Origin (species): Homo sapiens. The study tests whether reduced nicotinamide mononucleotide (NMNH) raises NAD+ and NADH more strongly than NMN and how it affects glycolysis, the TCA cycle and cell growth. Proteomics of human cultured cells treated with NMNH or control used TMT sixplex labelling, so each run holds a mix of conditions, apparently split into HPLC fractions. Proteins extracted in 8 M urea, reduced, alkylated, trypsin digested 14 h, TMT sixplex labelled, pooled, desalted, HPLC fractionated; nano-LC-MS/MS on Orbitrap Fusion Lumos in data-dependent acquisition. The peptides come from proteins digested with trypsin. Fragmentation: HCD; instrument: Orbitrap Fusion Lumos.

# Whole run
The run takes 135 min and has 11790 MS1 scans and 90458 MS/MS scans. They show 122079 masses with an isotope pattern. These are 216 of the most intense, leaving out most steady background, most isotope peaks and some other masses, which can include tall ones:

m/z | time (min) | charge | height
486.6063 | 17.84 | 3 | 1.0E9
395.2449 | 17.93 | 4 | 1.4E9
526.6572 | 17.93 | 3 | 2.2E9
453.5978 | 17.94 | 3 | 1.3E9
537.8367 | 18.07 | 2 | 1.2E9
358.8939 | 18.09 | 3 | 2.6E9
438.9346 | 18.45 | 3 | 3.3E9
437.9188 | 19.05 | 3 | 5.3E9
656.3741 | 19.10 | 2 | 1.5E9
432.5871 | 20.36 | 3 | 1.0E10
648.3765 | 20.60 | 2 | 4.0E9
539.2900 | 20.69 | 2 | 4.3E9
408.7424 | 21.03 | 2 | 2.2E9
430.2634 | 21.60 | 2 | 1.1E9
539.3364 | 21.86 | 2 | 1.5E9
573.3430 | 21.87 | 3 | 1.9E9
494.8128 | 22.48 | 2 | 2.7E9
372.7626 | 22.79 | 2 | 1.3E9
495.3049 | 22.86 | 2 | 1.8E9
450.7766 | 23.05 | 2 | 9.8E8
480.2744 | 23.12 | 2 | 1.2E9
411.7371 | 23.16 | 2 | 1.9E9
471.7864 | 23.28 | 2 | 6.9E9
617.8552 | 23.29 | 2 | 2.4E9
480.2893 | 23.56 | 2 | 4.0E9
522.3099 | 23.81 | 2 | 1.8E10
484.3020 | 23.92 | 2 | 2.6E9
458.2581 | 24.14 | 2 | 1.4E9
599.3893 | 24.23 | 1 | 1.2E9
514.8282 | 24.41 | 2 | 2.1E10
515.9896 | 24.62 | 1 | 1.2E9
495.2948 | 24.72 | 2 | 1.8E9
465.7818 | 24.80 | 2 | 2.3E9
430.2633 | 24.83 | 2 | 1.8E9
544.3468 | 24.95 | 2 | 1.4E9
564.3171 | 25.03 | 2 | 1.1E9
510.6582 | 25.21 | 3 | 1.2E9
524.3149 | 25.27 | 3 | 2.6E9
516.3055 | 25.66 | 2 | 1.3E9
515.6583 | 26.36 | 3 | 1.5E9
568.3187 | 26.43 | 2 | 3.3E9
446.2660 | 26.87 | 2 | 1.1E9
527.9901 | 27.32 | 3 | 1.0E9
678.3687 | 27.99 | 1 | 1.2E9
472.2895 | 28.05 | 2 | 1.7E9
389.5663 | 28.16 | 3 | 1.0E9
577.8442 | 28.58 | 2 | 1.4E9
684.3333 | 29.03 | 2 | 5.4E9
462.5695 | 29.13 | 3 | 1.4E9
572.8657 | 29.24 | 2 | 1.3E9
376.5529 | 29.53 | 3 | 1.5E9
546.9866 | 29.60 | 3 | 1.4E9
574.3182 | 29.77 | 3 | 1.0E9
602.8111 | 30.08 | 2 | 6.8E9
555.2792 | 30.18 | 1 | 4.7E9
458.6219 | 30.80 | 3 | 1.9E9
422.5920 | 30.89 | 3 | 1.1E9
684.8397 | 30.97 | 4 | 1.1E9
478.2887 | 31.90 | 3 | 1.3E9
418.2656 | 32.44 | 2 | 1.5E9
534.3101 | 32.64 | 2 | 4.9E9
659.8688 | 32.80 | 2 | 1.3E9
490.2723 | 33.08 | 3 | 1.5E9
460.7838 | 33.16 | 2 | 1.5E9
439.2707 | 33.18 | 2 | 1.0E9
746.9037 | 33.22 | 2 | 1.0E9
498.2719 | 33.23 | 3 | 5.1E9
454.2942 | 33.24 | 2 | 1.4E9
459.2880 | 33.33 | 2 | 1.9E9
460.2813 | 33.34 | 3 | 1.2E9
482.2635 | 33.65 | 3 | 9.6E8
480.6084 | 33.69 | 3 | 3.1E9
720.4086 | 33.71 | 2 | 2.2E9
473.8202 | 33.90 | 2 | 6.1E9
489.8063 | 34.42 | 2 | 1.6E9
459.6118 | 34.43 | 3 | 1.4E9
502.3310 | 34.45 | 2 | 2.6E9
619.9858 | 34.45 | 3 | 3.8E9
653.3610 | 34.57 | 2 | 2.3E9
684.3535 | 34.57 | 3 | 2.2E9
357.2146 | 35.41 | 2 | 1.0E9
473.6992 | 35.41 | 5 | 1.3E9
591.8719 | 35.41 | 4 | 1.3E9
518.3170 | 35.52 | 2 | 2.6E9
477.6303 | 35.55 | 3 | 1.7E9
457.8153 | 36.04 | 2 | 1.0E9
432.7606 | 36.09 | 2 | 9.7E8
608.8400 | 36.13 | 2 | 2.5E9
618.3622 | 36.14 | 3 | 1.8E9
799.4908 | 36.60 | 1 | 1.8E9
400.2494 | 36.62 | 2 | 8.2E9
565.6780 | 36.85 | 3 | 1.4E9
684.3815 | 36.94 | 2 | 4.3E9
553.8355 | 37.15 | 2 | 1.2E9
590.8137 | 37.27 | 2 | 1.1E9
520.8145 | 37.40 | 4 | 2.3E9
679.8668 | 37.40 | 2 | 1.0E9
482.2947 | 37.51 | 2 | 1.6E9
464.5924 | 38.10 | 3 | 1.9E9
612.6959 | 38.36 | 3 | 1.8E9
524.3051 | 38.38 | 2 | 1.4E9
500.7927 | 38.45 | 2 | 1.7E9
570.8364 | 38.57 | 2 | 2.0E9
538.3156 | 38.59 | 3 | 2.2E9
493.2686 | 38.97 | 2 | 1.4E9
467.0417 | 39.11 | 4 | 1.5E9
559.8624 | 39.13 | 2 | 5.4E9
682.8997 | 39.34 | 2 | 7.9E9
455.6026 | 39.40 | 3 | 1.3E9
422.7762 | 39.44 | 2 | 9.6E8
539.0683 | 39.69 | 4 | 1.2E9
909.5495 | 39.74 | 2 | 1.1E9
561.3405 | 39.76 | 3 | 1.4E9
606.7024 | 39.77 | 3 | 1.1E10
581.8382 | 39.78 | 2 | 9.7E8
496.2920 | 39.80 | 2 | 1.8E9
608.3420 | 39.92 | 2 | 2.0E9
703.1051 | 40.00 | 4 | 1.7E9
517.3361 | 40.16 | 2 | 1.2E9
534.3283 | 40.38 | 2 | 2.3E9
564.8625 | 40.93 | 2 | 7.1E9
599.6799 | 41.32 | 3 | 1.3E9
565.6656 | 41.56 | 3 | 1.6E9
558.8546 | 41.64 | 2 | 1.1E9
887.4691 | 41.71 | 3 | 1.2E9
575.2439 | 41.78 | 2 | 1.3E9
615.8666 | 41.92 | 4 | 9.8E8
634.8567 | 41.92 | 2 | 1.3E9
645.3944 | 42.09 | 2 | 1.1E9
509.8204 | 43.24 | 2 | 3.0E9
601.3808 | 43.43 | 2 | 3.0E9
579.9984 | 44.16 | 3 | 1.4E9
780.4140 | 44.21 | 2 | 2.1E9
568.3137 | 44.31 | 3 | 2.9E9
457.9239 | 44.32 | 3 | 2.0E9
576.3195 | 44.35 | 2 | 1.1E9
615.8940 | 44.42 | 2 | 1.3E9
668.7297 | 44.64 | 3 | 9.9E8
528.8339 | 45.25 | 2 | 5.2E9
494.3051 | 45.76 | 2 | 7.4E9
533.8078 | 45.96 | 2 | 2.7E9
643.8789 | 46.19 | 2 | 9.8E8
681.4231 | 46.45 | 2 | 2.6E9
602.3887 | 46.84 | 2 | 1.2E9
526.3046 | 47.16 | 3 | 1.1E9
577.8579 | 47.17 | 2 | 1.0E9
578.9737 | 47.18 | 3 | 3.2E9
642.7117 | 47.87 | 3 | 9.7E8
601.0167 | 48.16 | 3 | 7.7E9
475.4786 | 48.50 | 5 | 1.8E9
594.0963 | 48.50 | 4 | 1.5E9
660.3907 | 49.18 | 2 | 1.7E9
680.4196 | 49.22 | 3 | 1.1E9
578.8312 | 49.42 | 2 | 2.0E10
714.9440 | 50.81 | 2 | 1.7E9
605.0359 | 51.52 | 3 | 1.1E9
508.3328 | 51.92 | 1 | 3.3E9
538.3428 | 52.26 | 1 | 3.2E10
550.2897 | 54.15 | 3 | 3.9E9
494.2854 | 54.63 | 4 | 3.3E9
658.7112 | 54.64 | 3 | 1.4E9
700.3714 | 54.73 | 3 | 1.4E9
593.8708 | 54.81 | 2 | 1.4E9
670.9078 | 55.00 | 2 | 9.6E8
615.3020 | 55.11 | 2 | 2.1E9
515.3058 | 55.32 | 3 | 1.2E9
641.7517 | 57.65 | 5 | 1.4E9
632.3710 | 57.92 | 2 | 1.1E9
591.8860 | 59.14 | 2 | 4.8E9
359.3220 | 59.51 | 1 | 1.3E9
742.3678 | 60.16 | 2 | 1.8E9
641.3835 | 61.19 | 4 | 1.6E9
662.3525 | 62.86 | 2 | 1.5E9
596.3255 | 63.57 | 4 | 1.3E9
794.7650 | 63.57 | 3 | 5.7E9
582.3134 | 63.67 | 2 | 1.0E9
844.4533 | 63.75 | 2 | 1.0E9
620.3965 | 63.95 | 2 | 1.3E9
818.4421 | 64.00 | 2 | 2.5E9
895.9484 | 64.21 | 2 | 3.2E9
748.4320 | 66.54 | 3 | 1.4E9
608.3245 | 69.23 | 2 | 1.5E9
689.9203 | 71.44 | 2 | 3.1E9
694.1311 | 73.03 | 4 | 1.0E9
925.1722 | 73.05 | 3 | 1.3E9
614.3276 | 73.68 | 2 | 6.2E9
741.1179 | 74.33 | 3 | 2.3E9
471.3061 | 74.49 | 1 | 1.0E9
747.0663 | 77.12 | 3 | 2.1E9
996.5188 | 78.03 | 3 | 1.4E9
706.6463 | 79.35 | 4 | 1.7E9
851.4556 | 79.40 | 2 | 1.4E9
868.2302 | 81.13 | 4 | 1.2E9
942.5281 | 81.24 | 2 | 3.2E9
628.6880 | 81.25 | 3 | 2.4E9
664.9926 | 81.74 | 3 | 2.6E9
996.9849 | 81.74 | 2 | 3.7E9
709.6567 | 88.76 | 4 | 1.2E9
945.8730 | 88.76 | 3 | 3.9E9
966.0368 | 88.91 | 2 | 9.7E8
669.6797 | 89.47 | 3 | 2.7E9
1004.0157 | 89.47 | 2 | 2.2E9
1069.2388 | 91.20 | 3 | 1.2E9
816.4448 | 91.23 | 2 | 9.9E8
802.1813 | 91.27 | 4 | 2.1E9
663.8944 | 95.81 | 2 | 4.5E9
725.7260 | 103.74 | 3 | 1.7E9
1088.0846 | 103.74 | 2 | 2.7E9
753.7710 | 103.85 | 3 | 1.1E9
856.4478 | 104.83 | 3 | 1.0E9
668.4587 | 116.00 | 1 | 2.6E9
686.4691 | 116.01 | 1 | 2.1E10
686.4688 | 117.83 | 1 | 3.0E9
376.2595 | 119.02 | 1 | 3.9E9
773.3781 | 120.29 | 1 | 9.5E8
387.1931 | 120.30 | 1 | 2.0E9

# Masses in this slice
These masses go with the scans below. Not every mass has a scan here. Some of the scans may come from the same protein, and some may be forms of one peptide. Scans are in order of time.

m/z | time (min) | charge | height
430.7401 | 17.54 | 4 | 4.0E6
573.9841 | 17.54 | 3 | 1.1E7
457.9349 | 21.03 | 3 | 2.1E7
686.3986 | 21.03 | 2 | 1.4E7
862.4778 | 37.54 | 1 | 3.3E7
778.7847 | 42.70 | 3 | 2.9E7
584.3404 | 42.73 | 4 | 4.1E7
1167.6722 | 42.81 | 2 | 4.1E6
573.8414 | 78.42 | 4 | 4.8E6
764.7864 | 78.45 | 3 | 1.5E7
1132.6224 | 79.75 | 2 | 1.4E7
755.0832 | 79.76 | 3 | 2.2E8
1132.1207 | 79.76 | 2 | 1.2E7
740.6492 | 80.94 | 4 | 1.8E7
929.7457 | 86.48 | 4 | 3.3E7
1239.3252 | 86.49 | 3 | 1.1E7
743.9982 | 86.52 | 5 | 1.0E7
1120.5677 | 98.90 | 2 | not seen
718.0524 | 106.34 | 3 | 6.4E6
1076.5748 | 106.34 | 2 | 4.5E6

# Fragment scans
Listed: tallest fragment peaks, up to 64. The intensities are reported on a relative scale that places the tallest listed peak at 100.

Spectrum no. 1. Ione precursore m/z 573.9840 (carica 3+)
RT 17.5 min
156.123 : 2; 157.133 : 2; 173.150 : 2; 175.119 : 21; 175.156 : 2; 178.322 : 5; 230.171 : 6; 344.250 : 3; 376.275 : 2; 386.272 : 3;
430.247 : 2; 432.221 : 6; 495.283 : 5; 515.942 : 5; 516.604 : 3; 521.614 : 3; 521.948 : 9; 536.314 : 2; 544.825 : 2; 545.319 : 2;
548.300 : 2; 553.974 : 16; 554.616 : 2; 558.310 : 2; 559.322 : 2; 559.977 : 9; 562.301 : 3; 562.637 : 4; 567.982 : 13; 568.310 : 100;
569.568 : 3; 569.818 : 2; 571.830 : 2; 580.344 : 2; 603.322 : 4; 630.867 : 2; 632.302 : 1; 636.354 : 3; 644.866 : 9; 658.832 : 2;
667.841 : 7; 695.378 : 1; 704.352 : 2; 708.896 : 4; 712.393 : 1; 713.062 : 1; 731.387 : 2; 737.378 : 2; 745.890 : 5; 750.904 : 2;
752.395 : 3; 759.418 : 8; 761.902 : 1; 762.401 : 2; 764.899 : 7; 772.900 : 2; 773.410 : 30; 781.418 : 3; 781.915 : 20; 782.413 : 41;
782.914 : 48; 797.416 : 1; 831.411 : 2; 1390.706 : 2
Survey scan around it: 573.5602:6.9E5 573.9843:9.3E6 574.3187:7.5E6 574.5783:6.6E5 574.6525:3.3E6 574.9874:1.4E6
Call: (tmt)-RESEK(tmt)AEQER
Probability correct: 99%
Peak annotations: 175.119 (y1); 230.171 (whole tag); 386.272 (b1); 432.221 (y3); 495.283 (y6²⁺); 536.314 (b5-NH3²⁺); 544.825 (b5²⁺); 567.982 (precursor-H2O³⁺); 568.310 (precursor-NH3³⁺); 571.830 (b6-NH3²⁺); 580.344 (b6²⁺); 603.322 (y8²⁺); 632.302 (y5); 636.354 (b7-NH3²⁺); 644.866 (b7²⁺); 658.832 (y9-H2O²⁺); 667.841 (y9²⁺); 708.896 (b8²⁺); 731.387 (b4); 764.899 (b9-NH3²⁺); 773.410 (b9²⁺)

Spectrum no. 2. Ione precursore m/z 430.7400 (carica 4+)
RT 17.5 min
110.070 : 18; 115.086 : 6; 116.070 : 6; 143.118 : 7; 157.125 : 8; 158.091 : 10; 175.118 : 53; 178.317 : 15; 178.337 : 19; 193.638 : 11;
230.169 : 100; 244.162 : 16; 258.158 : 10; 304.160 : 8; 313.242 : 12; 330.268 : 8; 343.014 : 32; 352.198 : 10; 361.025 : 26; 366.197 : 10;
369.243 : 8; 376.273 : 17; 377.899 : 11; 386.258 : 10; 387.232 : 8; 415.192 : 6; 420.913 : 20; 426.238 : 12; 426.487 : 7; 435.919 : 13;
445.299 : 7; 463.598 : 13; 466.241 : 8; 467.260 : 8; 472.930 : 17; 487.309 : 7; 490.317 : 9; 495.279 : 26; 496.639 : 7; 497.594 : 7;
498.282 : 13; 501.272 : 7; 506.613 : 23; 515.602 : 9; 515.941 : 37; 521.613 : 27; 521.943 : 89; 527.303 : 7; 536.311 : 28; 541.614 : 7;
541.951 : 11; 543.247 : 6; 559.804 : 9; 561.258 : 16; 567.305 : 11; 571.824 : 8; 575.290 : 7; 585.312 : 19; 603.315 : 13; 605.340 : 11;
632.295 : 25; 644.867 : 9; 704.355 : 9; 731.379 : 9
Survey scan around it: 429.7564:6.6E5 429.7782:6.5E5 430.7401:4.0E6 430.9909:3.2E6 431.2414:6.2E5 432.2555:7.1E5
The same neutral mass as scan 1, at another charge and at about the same time. The peaks in common include scan 1's b4, b7²⁺, y1, y5, y6²⁺ and y8²⁺.
Call: (tmt)-RESEK(tmt)AEQER
Probability correct: 99%
Peak annotations: 158.091 (y1-NH3); 175.118 (y1); 193.638 (b1²⁺); 230.169 (whole tag); 258.158 (b2²⁺); 304.160 (y2); 366.197 (b4²⁺); 387.232 (b6³⁺); 415.192 (y3-NH3); 426.238 (precursor-H2O⁴⁺); 426.487 (precursor-NH3⁴⁺); 472.930 (b8³⁺); 487.309 (a2); 495.279 (y6²⁺); 498.282 (b2-NH3); 515.941 (b9³⁺); 536.311 (b5-NH3²⁺); 543.247 (y4-H2O); 559.804 (y7²⁺); 561.258 (y4); 571.824 (b6-NH3²⁺); 585.312 (b3-NH3); 603.315 (y8²⁺); 632.295 (y5); 644.867 (b7²⁺); 731.379 (b4)

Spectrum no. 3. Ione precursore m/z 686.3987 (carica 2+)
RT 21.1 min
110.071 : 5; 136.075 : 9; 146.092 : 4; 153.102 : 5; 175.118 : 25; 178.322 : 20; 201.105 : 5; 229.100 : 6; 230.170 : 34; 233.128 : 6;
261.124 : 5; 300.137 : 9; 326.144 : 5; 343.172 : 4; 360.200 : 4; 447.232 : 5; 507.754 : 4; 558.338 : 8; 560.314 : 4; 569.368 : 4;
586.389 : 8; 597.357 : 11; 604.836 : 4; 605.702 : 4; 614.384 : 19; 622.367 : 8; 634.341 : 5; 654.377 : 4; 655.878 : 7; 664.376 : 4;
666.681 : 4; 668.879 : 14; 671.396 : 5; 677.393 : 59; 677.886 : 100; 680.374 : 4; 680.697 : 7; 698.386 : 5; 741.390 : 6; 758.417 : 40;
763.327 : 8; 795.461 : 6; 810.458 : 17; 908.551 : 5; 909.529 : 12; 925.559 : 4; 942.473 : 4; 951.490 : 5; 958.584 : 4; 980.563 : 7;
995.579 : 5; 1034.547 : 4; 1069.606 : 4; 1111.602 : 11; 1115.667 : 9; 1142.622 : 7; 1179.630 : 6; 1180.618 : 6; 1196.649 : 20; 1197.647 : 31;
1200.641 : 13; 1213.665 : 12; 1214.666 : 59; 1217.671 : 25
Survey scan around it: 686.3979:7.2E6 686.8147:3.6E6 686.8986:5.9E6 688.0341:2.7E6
Call: QQK(tmt)PTLSGQR
Probability correct: 99%
Peak annotations: 175.118 (y1); 230.170 (whole tag); 343.172 (y3-NH3); 360.200 (y3); 447.232 (y4); 558.338 (y8²⁺); 560.314 (y5); 586.389 (a3); 597.357 (b3-NH3); 614.384 (b3); 622.367 (y9²⁺); 677.393 (precursor-H2O²⁺); 677.886 (precursor-NH3²⁺); 741.390 (y7-NH3); 758.417 (y7); 795.461 (b5-NH3); 908.551 (b6-NH3); 925.559 (b6); 995.579 (b7-NH3); 1069.606 (b8); 1115.667 (y8)

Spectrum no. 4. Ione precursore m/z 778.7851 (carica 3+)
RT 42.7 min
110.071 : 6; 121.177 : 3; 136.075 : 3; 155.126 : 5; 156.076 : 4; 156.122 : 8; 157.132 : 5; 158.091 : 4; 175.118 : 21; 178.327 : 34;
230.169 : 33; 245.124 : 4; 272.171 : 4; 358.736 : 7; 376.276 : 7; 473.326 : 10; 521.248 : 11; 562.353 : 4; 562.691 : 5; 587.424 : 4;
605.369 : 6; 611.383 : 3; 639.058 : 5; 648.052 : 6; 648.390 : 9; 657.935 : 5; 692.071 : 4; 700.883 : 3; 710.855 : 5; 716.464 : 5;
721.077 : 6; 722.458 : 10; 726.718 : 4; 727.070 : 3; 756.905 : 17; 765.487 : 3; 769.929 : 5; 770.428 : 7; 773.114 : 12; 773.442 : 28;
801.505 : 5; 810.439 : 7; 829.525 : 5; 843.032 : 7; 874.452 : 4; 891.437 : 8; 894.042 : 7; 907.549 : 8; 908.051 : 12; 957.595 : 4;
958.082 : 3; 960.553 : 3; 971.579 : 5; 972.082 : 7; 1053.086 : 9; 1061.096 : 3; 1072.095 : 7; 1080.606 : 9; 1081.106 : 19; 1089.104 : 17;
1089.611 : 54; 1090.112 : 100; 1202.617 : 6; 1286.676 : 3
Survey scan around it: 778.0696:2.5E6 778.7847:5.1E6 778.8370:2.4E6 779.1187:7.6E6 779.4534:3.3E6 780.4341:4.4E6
Call: (tmt)-K(tmt)ELQK(tmt)ELQEQMSR
Probability correct: 99%
Peak annotations: 158.091 (y1-NH3); 175.118 (y1); 230.169 (whole tag); 245.124 (y2-NH3); 358.736 (b2²⁺); 521.248 (y4); 587.424 (b1); 657.935 (b5²⁺); 716.464 (b2); 722.458 (b6²⁺); 773.114 (precursor-NH3³⁺); 773.442 (precursor-NH3³⁺ iso1); 843.032 (b8²⁺); 874.452 (y12²⁺); 891.437 (y7); 907.549 (b9²⁺); 908.051 (b9²⁺ iso1); 957.595 (b4); 971.579 (b10²⁺); 972.082 (b10²⁺ iso1); 1072.095 (b12-NH3²⁺); 1080.606 (b12²⁺); 1081.106 (b12²⁺ iso1)

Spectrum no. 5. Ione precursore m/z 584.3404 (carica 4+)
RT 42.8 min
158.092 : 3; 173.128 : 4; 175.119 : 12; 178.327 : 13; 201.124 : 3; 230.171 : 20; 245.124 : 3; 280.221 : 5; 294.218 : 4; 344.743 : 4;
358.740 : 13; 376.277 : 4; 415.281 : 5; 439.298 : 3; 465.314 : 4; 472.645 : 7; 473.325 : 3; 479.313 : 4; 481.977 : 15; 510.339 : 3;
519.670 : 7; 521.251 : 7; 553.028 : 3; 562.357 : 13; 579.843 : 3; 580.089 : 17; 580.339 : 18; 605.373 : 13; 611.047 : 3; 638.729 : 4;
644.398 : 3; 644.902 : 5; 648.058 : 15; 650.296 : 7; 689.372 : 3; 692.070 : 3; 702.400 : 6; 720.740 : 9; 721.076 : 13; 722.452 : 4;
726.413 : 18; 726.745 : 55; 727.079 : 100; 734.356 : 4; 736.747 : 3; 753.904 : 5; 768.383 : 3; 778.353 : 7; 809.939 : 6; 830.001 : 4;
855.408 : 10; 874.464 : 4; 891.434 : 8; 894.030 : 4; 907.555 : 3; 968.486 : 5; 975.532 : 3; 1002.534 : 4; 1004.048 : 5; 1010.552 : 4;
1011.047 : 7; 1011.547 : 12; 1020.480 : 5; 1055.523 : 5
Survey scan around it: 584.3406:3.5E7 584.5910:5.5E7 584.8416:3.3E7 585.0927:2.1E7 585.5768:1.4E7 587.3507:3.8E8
The same neutral mass as scan 4, at another charge and at about the same time. The peaks in common include that scan's b2²⁺, b9²⁺, y1, y4, y7 and y12²⁺.
Call: (tmt)-K(tmt)ELQK(tmt)ELQEQMSR
Probability correct: 99%
Peak annotations: 158.092 (y1-NH3); 175.119 (y1); 230.171 (whole tag); 245.124 (y2-NH3); 294.218 (b1²⁺); 358.740 (b2²⁺); 415.281 (b3²⁺); 479.313 (b4²⁺); 481.977 (b6³⁺); 519.670 (b7³⁺); 521.251 (y4); 562.357 (b8³⁺); 579.843 (precursor-H2O⁴⁺); 580.089 (precursor-NH3⁴⁺); 580.339 (precursor-NH3⁴⁺ iso1); 605.373 (b9³⁺); 648.058 (b10³⁺); 650.296 (y5); 689.372 (y9²⁺); 778.353 (y6); 809.939 (y11²⁺); 874.464 (y12²⁺); 891.434 (y7); 907.555 (b9²⁺); 1020.480 (y8)

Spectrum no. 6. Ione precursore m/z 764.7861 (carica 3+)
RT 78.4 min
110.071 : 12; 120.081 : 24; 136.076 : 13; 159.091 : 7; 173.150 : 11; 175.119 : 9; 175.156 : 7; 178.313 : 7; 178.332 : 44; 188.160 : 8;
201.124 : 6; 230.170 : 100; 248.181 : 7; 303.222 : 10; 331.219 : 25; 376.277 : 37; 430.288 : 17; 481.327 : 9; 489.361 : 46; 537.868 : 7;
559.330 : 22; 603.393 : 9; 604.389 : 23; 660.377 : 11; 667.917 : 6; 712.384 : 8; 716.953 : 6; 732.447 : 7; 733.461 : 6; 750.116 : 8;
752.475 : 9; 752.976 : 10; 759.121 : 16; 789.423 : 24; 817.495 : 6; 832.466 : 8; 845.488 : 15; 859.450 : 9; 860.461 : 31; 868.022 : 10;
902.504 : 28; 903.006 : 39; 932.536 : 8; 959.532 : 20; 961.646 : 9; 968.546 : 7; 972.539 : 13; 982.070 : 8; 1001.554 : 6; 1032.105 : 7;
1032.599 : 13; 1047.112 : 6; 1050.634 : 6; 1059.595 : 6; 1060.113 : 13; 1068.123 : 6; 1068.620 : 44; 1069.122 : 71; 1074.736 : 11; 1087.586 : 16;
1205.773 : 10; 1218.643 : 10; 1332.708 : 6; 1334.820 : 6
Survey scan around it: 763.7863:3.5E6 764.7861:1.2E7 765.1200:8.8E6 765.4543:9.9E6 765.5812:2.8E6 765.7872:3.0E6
Call: (tmt)-TVETEAVQMLK(tmt)DIK(tmt)
Probability correct: 99%
Peak annotations: 230.170 (whole tag); 303.222 (a1); 331.219 (b1); 376.277 (y1); 430.288 (b2); 481.327 (y4²⁺); 489.361 (y2); 537.868 (y5²⁺); 559.330 (b3); 603.393 (y6²⁺); 604.389 (y3); 660.377 (b4); 716.953 (y8²⁺); 752.475 (y9²⁺); 752.976 (y9²⁺ iso1); 759.121 (precursor-NH3³⁺); 789.423 (b5); 832.466 (a6); 860.461 (b6); 902.504 (b12²⁺); 903.006 (b12²⁺ iso1); 959.532 (b7); 961.646 (y4); 1059.595 (a8); 1074.736 (y5); 1087.586 (b8); 1205.773 (y6); 1218.643 (b9)

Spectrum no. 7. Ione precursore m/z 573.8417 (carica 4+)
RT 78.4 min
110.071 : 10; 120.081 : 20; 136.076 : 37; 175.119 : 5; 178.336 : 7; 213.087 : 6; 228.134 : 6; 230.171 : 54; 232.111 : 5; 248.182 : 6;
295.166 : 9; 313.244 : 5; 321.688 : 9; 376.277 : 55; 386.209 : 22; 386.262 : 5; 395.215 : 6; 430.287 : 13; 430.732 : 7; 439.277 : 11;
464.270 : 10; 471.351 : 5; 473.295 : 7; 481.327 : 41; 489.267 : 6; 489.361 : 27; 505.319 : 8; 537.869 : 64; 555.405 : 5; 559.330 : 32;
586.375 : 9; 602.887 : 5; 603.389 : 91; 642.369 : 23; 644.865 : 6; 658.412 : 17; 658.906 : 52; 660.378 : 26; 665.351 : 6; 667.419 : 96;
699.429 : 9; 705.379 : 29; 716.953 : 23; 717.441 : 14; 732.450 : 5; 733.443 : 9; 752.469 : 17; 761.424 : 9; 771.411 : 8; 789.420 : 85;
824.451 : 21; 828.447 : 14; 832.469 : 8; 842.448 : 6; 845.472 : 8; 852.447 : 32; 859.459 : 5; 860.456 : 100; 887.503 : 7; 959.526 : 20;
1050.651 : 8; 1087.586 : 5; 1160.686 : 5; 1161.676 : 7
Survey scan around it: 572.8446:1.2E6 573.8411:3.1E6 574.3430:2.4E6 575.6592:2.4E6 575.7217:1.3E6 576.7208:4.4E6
The same neutral mass as scan 6, in a different charge state and at about the same time. Shared peaks include that scan's b8, y1, y2, y4²⁺, y5²⁺, y6²⁺, y8²⁺ and y9²⁺.
Call: (tmt)-TVETEAVQMLK(tmt)DIK(tmt)
Probability correct: 99%
Peak annotations: 228.134 (internal-VQ); 230.171 (whole tag); 376.277 (y1); 430.287 (b2); 471.351 (y2-H2O); 473.295 (internal-K(tmt)D); 481.327 (y4²⁺); 489.361 (y2); 537.869 (y5²⁺); 559.330 (b3); 586.375 (y3-H2O); 603.389 (y6²⁺); 642.369 (b4-H2O); 658.412 (y7-H2O²⁺); 658.906 (y7-NH3²⁺); 660.378 (b4); 667.419 (y7²⁺); 716.953 (y8²⁺); 752.469 (y9²⁺); 761.424 (a5); 771.411 (b5-H2O); 789.420 (b5); 842.448 (b6-H2O); 860.456 (b6); 959.526 (b7); 1087.586 (b8)

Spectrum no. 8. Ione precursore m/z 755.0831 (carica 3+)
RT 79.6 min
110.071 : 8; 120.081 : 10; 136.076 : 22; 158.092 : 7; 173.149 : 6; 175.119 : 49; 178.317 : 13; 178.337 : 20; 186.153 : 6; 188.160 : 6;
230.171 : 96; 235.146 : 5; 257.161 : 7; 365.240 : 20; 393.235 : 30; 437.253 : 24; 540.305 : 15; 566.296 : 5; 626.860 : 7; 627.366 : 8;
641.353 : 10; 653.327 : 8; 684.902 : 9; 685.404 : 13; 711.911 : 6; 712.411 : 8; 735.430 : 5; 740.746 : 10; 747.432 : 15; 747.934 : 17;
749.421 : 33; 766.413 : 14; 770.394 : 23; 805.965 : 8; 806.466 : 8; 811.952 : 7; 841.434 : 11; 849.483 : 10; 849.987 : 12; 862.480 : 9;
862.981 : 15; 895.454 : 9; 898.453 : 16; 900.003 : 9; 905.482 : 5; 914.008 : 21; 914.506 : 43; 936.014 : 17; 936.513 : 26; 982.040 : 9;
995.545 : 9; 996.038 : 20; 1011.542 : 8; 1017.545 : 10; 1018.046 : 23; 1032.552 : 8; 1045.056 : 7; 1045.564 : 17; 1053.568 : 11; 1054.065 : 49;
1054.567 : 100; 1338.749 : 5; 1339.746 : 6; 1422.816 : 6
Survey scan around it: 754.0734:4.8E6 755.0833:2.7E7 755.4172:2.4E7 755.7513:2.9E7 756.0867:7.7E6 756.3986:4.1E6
Call: (tmt)-YFTEAGLK(tmt)ELSEYVR
Probability correct: 99%
Peak annotations: 120.081 (F immonium); 136.076 (Y immonium); 158.092 (y1-NH3); 175.119 (y1); 230.171 (whole tag); 257.161 (y2-NH3); 365.240 (a1); 393.235 (b1); 437.253 (y3); 540.305 (b2); 566.296 (y4); 626.860 (y8²⁺); 627.366 (y8²⁺ iso1); 641.353 (b3); 653.327 (y5); 684.902 (b8²⁺); 685.404 (b8²⁺ iso1); 711.911 (y10²⁺); 712.411 (y10²⁺ iso1); 747.432 (y11²⁺); 747.934 (y11²⁺ iso1); 749.421 (b9²⁺); 766.413 (y6); 770.394 (b4); 805.965 (b10²⁺); 806.466 (b10²⁺ iso1); 811.952 (y12²⁺); 841.434 (b5); 849.483 (b11²⁺); 849.987 (b11²⁺ iso1); 862.480 (y13²⁺); 862.981 (y13²⁺ iso1); 895.454 (y7); 898.453 (b6); 905.482 (b12-NH3²⁺); 914.008 (b12²⁺); 914.506 (b12²⁺ iso1); 936.014 (y14²⁺); 936.513 (y14²⁺ iso1); 995.545 (b13²⁺); 996.038 (b13²⁺ iso1); 1011.542 (b7); 1422.816 (y10)

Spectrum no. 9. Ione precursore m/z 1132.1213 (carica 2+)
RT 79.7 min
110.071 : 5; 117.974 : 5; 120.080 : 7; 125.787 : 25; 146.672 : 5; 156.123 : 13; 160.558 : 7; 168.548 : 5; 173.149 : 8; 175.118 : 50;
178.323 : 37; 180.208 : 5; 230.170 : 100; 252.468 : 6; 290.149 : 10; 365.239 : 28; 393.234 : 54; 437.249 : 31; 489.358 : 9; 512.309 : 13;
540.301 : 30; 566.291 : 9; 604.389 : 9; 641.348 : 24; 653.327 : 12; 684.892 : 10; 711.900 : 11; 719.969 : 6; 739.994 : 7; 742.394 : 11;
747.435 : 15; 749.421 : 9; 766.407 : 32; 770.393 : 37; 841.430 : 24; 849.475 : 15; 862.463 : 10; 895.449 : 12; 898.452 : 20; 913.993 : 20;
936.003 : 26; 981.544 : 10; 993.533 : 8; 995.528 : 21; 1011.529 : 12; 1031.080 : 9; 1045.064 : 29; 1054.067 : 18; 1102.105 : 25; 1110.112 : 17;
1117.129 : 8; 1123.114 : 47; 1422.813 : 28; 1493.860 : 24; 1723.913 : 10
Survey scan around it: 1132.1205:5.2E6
The same neutral mass as scan 8, in a different charge state and at about the same time. Shared peaks include that scan's y5, y6, y7, y10, y10²⁺, y11²⁺, y13²⁺ and y14²⁺.
Call: (tmt)-YFTEAGLK(tmt)ELSEYVR
Probability correct: 99%
Peak annotations: 120.080 (F immonium); 175.118 (y1); 230.170 (whole tag); 365.239 (a1); 393.234 (b1); 437.249 (y3); 512.309 (a2); 540.301 (b2); 566.291 (y4); 641.348 (b3); 653.327 (y5); 684.892 (b8²⁺); 711.900 (y10²⁺); 742.394 (a4); 747.435 (y11²⁺); 749.421 (b9²⁺); 766.407 (y6); 770.393 (b4); 841.430 (b5); 849.475 (b11²⁺); 862.463 (y13²⁺); 895.449 (y7); 898.452 (b6); 913.993 (b12²⁺); 936.003 (y14²⁺); 993.533 (b7-H2O); 995.528 (b13²⁺); 1011.529 (b7); 1045.064 (b14²⁺); 1123.114 (precursor-H2O²⁺); 1422.813 (y10); 1493.860 (y11); 1723.913 (y13)

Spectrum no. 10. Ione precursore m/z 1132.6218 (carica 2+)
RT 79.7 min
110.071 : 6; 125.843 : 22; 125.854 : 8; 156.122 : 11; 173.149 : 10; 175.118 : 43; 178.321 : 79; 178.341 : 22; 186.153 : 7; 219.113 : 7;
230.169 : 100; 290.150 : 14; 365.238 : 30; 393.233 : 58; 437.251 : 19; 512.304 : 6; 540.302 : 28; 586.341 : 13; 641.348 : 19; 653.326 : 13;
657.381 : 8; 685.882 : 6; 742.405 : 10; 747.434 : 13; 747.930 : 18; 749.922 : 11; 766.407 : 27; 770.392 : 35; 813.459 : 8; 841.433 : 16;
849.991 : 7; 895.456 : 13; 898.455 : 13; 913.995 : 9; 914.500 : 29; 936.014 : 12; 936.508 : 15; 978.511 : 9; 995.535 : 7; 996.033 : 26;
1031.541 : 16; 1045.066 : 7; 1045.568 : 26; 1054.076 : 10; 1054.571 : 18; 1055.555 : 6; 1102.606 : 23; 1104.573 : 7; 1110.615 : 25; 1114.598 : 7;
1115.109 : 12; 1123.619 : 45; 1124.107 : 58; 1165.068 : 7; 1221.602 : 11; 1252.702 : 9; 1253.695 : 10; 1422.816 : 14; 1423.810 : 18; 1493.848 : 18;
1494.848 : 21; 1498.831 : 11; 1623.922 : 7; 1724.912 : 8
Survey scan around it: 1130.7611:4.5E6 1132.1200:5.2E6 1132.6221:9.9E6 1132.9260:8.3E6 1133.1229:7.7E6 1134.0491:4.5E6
Call: (tmt)-YFTEAGLK(tmt)ELSEYVR as its M+1 isotope
Probability correct: 99%
Peak annotations: 175.118 (y1); 230.169 (whole tag); 365.238 (a1); 393.233 (b1); 437.251 (y3); 512.304 (a2); 540.302 (b2); 641.348 (b3); 653.326 (y5); 747.434 (y11²⁺); 747.930 (y11²⁺ iso1); 766.407 (y6); 770.392 (b4); 841.433 (b5); 895.456 (y7); 898.455 (b6); 913.995 (b12²⁺); 914.500 (b12²⁺ iso1); 936.014 (y14²⁺); 936.508 (y14²⁺ iso1); 995.535 (b13²⁺); 996.033 (b13²⁺ iso1); 1045.066 (b14²⁺); 1045.568 (b14²⁺ iso1); 1123.619 (precursor-NH3²⁺); 1252.702 (y8); 1253.695 (y8 iso1); 1422.816 (y10); 1423.810 (y10 iso1); 1493.848 (y11); 1494.848 (y11 iso1)

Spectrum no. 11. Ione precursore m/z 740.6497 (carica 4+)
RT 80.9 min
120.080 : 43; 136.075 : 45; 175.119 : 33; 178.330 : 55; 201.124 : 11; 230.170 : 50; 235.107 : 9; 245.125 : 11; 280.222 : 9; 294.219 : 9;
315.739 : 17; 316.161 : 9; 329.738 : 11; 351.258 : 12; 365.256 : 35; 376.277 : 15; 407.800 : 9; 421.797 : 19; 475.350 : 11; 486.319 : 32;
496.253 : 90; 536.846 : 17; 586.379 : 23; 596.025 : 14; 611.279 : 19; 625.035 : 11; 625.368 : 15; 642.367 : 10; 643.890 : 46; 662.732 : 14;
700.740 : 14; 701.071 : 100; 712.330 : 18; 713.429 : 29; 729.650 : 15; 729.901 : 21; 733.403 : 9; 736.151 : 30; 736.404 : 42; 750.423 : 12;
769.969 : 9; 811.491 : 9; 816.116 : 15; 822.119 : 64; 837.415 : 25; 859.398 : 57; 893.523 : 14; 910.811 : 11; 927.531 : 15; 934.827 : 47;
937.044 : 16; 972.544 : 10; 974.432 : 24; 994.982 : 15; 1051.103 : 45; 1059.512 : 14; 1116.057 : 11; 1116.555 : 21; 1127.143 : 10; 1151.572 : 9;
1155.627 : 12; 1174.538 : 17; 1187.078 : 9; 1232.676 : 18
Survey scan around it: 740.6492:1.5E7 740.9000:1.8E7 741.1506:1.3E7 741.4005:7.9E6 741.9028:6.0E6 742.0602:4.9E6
Call: (tmt)-K(tmt)AALETVDRLTESLDFTDYASR
Probability correct: 99%
Peak annotations: 120.080 (F immonium); 136.075 (Y immonium); 175.119 (y1); 201.124 (internal-TV); 230.170 (whole tag); 235.107 (internal-YA); 245.125 (y2-NH3); 294.219 (b1²⁺); 316.161 (y3-NH3); 329.738 (b2²⁺); 365.256 (b3²⁺); 421.797 (b4²⁺); 486.319 (b5²⁺); 496.253 (y4); 536.846 (b6²⁺); 586.379 (b7²⁺); 596.025 (b12³⁺); 611.279 (y5); 625.035 (b13³⁺); 625.368 (b13³⁺ iso1); 643.890 (b8²⁺); 662.732 (b14³⁺); 701.071 (b15³⁺); 712.330 (y6); 713.429 (b9-NH3²⁺); 736.151 (precursor-H2O⁴⁺); 736.404 (precursor-NH3⁴⁺); 769.969 (b10-NH3²⁺); 822.119 (b18³⁺); 837.415 (y14²⁺); 859.398 (y7); 893.523 (b12²⁺); 937.044 (b13²⁺); 974.432 (y8); 994.982 (y17²⁺); 1051.103 (b15²⁺); 1059.512 (y18²⁺); 1116.057 (y19²⁺); 1116.555 (y19²⁺ iso1); 1151.572 (y20²⁺); 1174.538 (y10); 1187.078 (y21²⁺); 1232.676 (b18²⁺)

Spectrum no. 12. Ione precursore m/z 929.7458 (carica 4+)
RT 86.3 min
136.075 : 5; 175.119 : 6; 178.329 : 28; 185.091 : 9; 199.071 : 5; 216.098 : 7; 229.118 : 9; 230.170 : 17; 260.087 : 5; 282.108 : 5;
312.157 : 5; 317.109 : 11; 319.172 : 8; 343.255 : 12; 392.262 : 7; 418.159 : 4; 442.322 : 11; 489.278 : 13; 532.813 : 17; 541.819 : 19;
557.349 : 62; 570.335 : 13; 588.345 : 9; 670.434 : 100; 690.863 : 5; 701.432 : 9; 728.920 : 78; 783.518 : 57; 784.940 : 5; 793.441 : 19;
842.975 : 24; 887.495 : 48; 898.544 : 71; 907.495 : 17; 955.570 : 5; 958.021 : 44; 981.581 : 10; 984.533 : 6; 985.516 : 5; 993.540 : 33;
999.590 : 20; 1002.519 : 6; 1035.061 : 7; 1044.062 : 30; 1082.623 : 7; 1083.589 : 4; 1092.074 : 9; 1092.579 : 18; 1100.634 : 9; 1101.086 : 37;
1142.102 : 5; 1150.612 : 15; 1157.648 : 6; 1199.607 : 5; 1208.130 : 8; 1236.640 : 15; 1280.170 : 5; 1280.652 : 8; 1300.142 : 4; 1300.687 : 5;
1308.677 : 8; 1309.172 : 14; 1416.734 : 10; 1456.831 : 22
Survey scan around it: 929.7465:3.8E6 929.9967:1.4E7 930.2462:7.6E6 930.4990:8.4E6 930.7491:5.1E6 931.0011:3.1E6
Call: (tmt)-IVDIIDTTGSGDVNTATEVEPK(tmt)DGEIVGLSGR
Probability correct: 99%
Peak annotations: 175.119 (y1); 216.098 (internal-NT); 229.118 (internal-DI); 230.170 (whole tag); 260.087 (internal-SGD); 317.109 (internal-GSGD); 319.172 (y3); 343.255 (b1); 442.322 (b2); 489.278 (y5); 557.349 (b3); 570.335 (y6-H2O); 588.345 (y6); 670.434 (b4); 701.432 (y7); 728.920 (y12²⁺); 783.518 (b5); 793.441 (y13²⁺); 842.975 (y14²⁺); 887.495 (y9); 898.544 (b6); 907.495 (y15²⁺); 958.021 (y16²⁺); 981.581 (b7-H2O); 984.533 (y17-H2O²⁺); 993.540 (y17²⁺); 999.590 (b7); 1002.519 (y10); 1035.061 (y18-H2O²⁺); 1044.062 (y18²⁺); 1082.623 (b8-H2O); 1092.074 (y19-H2O²⁺); 1092.579 (y19-NH3²⁺); 1100.634 (b8); 1101.086 (y19²⁺); 1142.102 (y20-NH3²⁺); 1150.612 (y20²⁺); 1199.607 (y21-NH3²⁺); 1208.130 (y21²⁺); 1236.640 (y22²⁺); 1308.677 (y24²⁺); 1309.172 (y24²⁺ iso1); 1416.734 (b12); 1456.831 (y12)

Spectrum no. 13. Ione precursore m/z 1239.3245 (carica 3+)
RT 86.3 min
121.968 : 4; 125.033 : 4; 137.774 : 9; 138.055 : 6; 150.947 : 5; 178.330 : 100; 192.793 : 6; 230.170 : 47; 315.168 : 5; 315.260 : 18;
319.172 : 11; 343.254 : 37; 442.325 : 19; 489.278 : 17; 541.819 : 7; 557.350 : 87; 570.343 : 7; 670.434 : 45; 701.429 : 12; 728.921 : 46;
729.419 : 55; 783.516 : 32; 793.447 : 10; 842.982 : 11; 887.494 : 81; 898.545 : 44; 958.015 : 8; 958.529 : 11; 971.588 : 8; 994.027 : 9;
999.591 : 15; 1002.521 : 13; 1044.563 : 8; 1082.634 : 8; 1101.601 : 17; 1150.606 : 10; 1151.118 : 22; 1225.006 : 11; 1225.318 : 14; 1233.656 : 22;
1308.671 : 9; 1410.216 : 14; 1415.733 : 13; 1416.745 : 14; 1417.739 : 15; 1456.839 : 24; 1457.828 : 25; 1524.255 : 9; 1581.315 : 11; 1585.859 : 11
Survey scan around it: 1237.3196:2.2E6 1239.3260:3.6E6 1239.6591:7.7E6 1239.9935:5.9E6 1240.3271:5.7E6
The same neutral mass as scan 12, in a different charge state and at about the same time. Recurring here: that scan's y10, y12, y12²⁺, y13²⁺, y14²⁺, y16²⁺, y20²⁺ and y24²⁺.
Call: (tmt)-IVDIIDTTGSGDVNTATEVEPK(tmt)DGEIVGLSGR
Probability correct: 99%
Peak annotations: 230.170 (whole tag); 315.168 (internal-VNT); 315.260 (a1); 319.172 (y3); 343.254 (b1); 442.325 (b2); 489.278 (y5); 557.350 (b3); 570.343 (y6-H2O); 670.434 (b4); 701.429 (y7); 728.921 (y12²⁺); 729.419 (y12²⁺ iso1); 783.516 (b5); 793.447 (y13²⁺); 842.982 (y14²⁺); 887.494 (y9); 898.545 (b6); 958.015 (y16²⁺); 999.591 (b7); 1002.521 (y10); 1082.634 (b8-H2O); 1150.606 (y20²⁺); 1233.656 (precursor-NH3³⁺); 1308.671 (y24²⁺); 1416.745 (b12); 1417.739 (b12 iso1); 1456.839 (y12); 1585.859 (y13)

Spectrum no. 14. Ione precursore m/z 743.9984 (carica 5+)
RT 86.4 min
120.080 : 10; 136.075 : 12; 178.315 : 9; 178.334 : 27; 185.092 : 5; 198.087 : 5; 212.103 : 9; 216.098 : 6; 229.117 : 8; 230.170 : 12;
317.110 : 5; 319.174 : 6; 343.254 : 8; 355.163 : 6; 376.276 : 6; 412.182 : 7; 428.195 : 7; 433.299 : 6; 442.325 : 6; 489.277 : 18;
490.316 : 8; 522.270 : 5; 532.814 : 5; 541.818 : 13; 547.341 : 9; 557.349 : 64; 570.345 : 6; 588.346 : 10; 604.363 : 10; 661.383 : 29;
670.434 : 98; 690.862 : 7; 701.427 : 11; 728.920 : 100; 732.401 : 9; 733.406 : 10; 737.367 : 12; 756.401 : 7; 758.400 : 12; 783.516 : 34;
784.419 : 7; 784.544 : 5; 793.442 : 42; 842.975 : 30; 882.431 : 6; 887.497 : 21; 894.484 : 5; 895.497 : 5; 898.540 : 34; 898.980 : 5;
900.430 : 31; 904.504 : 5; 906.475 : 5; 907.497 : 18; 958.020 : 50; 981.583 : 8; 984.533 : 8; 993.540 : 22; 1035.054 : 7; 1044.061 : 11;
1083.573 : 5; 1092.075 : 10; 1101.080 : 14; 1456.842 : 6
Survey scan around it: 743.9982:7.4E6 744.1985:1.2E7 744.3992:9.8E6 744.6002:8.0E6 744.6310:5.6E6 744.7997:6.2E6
Same neutral mass as scan 12, at another charge and at about the same time. Shared peaks include that scan's y12²⁺, y13²⁺, y14²⁺, y15²⁺, y16²⁺, y17²⁺, y18²⁺ and y19²⁺.
Call: (tmt)-IVDIIDTTGSGDVNTATEVEPK(tmt)DGEIVGLSGR
Probability correct: 99%
Peak annotations: 198.087 (internal-NT-H2O); 216.098 (internal-NT); 229.117 (internal-DI); 230.170 (whole tag); 317.110 (internal-GSGD); 319.174 (y3); 343.254 (b1); 442.325 (b2); 489.277 (y5); 557.349 (b3); 570.345 (internal-PK(tmt)D); 588.346 (y6); 670.434 (b4); 701.427 (y7); 728.920 (y12²⁺); 783.516 (b5); 793.442 (y13²⁺); 842.975 (y14²⁺); 887.497 (y9); 898.540 (b6); 898.980 (y15-NH3²⁺); 906.475 (y25³⁺); 907.497 (y15²⁺); 958.020 (y16²⁺); 981.583 (b7-H2O); 984.533 (y17-H2O²⁺); 993.540 (y17²⁺); 1035.054 (y18-H2O²⁺); 1044.061 (y18²⁺); 1092.075 (y19-H2O²⁺); 1101.080 (y19²⁺); 1456.842 (y12)

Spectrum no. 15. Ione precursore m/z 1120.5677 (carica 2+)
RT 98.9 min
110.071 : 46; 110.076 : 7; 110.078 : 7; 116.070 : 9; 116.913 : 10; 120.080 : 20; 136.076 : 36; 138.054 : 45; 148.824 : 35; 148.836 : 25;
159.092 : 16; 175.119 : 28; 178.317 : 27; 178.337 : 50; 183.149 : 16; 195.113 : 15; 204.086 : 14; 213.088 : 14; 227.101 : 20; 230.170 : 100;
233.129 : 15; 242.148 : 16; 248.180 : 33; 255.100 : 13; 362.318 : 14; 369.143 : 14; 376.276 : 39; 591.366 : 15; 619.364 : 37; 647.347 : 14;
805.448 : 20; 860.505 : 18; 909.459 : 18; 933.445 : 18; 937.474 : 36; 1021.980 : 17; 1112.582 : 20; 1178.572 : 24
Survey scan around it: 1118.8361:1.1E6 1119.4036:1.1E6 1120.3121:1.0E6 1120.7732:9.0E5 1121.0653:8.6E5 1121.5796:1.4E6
Call: not identified

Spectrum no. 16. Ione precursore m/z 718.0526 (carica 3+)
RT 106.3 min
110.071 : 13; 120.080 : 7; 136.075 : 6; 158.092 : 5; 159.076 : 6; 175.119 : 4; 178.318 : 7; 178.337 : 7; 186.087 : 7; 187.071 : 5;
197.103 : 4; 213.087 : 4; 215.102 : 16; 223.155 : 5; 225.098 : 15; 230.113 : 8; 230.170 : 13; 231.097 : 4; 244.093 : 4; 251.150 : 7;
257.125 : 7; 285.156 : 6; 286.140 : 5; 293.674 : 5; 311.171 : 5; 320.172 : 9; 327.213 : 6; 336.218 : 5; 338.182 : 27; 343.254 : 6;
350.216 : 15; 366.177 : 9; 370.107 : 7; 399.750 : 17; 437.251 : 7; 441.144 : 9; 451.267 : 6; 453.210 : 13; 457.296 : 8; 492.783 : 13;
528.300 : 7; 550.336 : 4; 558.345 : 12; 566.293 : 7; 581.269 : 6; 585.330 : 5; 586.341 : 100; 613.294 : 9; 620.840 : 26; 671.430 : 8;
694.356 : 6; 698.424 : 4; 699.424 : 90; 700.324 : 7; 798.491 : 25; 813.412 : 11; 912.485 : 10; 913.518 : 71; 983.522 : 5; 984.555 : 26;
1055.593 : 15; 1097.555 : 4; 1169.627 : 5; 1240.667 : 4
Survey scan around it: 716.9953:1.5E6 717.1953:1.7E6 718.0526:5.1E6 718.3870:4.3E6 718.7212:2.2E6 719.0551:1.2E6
Call: (tmt)-LNEIVDAANAVISHIDQT
Probability correct: 99%
Peak annotations: 110.071 (H immonium); 158.092 (internal-AN-CO); 159.076 (internal-DA-CO); 186.087 (internal-AN); 187.071 (internal-DA); 197.103 (internal-SH-CO); 215.102 (internal-VD); 223.155 (internal-HI-CO); 225.098 (internal-SH); 230.113 (y2-H2O); 230.170 (whole tag); 231.097 (y2-NH3); 244.093 (internal-NE); 251.150 (internal-HI); 257.125 (internal-AAN); 285.156 (internal-NAV); 286.140 (internal-VDA); 320.172 (internal-ISH-H2O); 338.182 (internal-ISH); 343.254 (b1); 366.177 (internal-HID); 437.251 (internal-VISH); 451.267 (internal-ISHI); 453.210 (internal-SHID); 457.296 (b2); 558.345 (a3); 586.341 (b3); 613.294 (y5); 671.430 (a4); 699.424 (b4); 700.324 (y6); 798.491 (b5); 813.412 (y7); 912.485 (y8); 913.518 (b6); 983.522 (y9); 984.555 (b7); 1055.593 (b8); 1097.555 (y10); 1169.627 (b9); 1240.667 (b10)

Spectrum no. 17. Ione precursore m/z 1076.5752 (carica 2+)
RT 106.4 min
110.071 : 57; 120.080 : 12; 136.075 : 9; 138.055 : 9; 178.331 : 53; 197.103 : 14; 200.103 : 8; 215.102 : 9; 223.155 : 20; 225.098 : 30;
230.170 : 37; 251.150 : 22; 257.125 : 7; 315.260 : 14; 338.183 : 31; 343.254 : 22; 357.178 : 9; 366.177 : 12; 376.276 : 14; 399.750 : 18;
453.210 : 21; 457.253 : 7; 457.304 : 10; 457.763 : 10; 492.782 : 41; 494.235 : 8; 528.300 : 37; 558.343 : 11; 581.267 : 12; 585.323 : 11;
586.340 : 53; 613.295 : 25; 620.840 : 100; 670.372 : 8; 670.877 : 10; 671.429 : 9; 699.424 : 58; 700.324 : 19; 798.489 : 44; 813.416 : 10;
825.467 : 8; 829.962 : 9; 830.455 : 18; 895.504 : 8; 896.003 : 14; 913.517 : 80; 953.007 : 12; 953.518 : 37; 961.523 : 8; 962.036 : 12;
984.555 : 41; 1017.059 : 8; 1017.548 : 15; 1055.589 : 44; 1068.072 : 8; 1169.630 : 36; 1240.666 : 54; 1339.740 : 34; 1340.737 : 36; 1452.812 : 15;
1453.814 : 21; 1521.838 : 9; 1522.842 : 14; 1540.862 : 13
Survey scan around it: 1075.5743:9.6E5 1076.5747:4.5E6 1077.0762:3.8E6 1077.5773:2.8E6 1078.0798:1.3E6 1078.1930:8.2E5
Same neutral mass as scan 16, at another charge and at about the same time. Shared peaks include scan 16's b6, b7, b8, b9, b10, y5, y6 and y7.
Call: (tmt)-LNEIVDAANAVISHIDQT
Probability correct: 99%
Peak annotations: 110.071 (H immonium); 197.103 (internal-SH-CO); 215.102 (internal-VD); 223.155 (internal-HI-CO); 225.098 (internal-SH); 230.170 (whole tag); 251.150 (internal-HI); 257.125 (internal-AAN); 315.260 (a1); 338.183 (internal-ISH); 343.254 (b1); 357.178 (internal-NEI); 366.177 (internal-HID); 453.210 (internal-SHID); 457.304 (b2); 494.235 (internal-HIDQ); 558.343 (a3); 586.340 (b3); 613.295 (y5); 671.429 (a4); 699.424 (b4); 700.324 (y6); 798.489 (b5); 813.416 (y7); 829.962 (b14-H2O²⁺); 830.455 (b14-NH3²⁺); 895.504 (b15²⁺); 896.003 (b15²⁺ iso1); 913.517 (b6); 953.007 (b16²⁺); 984.555 (b7); 1017.059 (b17²⁺); 1055.589 (b8); 1068.072 (precursor-NH3²⁺); 1169.630 (b9); 1240.666 (b10); 1339.740 (b11); 1340.737 (b11 iso1); 1452.812 (b12); 1453.814 (b12 iso1); 1521.838 (b13-H2O); 1522.842 (b13-NH3)

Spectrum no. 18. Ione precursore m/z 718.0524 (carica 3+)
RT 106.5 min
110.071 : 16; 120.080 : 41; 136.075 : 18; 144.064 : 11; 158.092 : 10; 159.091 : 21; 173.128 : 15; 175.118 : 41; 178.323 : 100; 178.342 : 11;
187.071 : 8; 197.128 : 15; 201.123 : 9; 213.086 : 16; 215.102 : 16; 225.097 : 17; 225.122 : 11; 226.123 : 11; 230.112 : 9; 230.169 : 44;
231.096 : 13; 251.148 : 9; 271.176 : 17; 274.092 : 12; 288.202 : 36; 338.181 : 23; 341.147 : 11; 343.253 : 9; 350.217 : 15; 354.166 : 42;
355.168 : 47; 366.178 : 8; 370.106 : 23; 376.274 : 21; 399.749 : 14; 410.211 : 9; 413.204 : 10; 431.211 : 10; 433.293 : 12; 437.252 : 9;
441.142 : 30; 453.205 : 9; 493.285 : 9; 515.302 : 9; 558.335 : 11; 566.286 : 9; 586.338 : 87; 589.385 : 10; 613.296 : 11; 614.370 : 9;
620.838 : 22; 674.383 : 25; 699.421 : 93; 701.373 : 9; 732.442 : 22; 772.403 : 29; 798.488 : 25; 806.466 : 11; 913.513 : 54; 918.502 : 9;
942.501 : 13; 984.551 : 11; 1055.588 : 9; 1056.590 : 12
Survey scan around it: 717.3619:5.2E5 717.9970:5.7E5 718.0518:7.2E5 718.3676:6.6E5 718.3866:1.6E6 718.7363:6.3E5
Same neutral mass as scan 17, in a different charge state and at about the same time. Shared peaks include scan 17's b1, b3, b4, b5, b6, b7, b8 and y5.
Call: (tmt)-LNEIVDAANAVISHIDQT
Probability correct: 90%
Peak annotations: 110.071 (H immonium); 230.112 (y2-H2O); 230.169 (whole tag); 231.096 (y2-NH3); 338.181 (internal-ISH); 343.253 (b1); 366.178 (internal-HID); 437.252 (internal-VISH); 453.205 (internal-SHID); 586.338 (b3); 613.296 (y5); 699.421 (b4); 798.488 (b5); 913.513 (b6); 984.551 (b7); 1055.588 (b8)

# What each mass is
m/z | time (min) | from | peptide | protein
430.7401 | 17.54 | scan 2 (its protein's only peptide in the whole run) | (tmt)-RESEK(tmt)AEQER | EPS15L1 (rests on one peptide)
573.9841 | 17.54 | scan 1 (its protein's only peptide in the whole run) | (tmt)-RESEK(tmt)AEQER | EPS15L1 (rests on one peptide)
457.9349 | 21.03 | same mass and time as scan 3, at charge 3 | QQK(tmt)PTLSGQR | BZW1
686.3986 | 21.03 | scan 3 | QQK(tmt)PTLSGQR | BZW1
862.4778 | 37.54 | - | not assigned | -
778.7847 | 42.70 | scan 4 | (tmt)-K(tmt)ELQK(tmt)ELQEQMSR | BZW1
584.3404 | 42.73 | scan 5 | (tmt)-K(tmt)ELQK(tmt)ELQEQMSR | BZW1
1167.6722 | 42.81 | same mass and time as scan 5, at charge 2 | (tmt)-K(tmt)ELQK(tmt)ELQEQMSR | BZW1
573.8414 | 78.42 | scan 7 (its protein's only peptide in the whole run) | (tmt)-TVETEAVQMLK(tmt)DIK(tmt) | PPP2R5D (rests on one peptide)
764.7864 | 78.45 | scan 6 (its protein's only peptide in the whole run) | (tmt)-TVETEAVQMLK(tmt)DIK(tmt) | PPP2R5D (rests on one peptide)
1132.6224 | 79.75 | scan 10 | (tmt)-YFTEAGLK(tmt)ELSEYVR as its M+1 isotope | BZW1
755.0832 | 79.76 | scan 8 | (tmt)-YFTEAGLK(tmt)ELSEYVR | BZW1
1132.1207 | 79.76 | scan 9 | (tmt)-YFTEAGLK(tmt)ELSEYVR | BZW1
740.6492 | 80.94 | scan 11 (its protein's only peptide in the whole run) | (tmt)-K(tmt)AALETVDRLTESLDFTDYASR | MTOR (rests on one peptide)
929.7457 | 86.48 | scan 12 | (tmt)-IVDIIDTTGSGDVNTATEVEPK(tmt)DGEIVGLSGR | TPP2
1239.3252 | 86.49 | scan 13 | (tmt)-IVDIIDTTGSGDVNTATEVEPK(tmt)DGEIVGLSGR | TPP2
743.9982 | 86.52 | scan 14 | (tmt)-IVDIIDTTGSGDVNTATEVEPK(tmt)DGEIVGLSGR | TPP2
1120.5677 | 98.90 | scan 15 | not assigned | -
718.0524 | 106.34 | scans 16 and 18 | (tmt)-LNEIVDAANAVISHIDQT | TPP2
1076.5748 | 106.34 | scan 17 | (tmt)-LNEIVDAANAVISHIDQT | TPP2

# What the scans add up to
- Scans 3, 4, 5, 8, 9 and 10: 3 peptides of eIF5-mimic protein 2 (BZW1, Q7L1Q6). These scans cover residues 6-15, 232-246 and 255-267 of its 419 residues.
- Scans 12, 13, 14, 16, 17 and 18: 2 peptides of Tripeptidyl-peptidase 2 (TPP2, P29144). These scans cover residues 64-95 and 1073-1090 of its 1249 residues.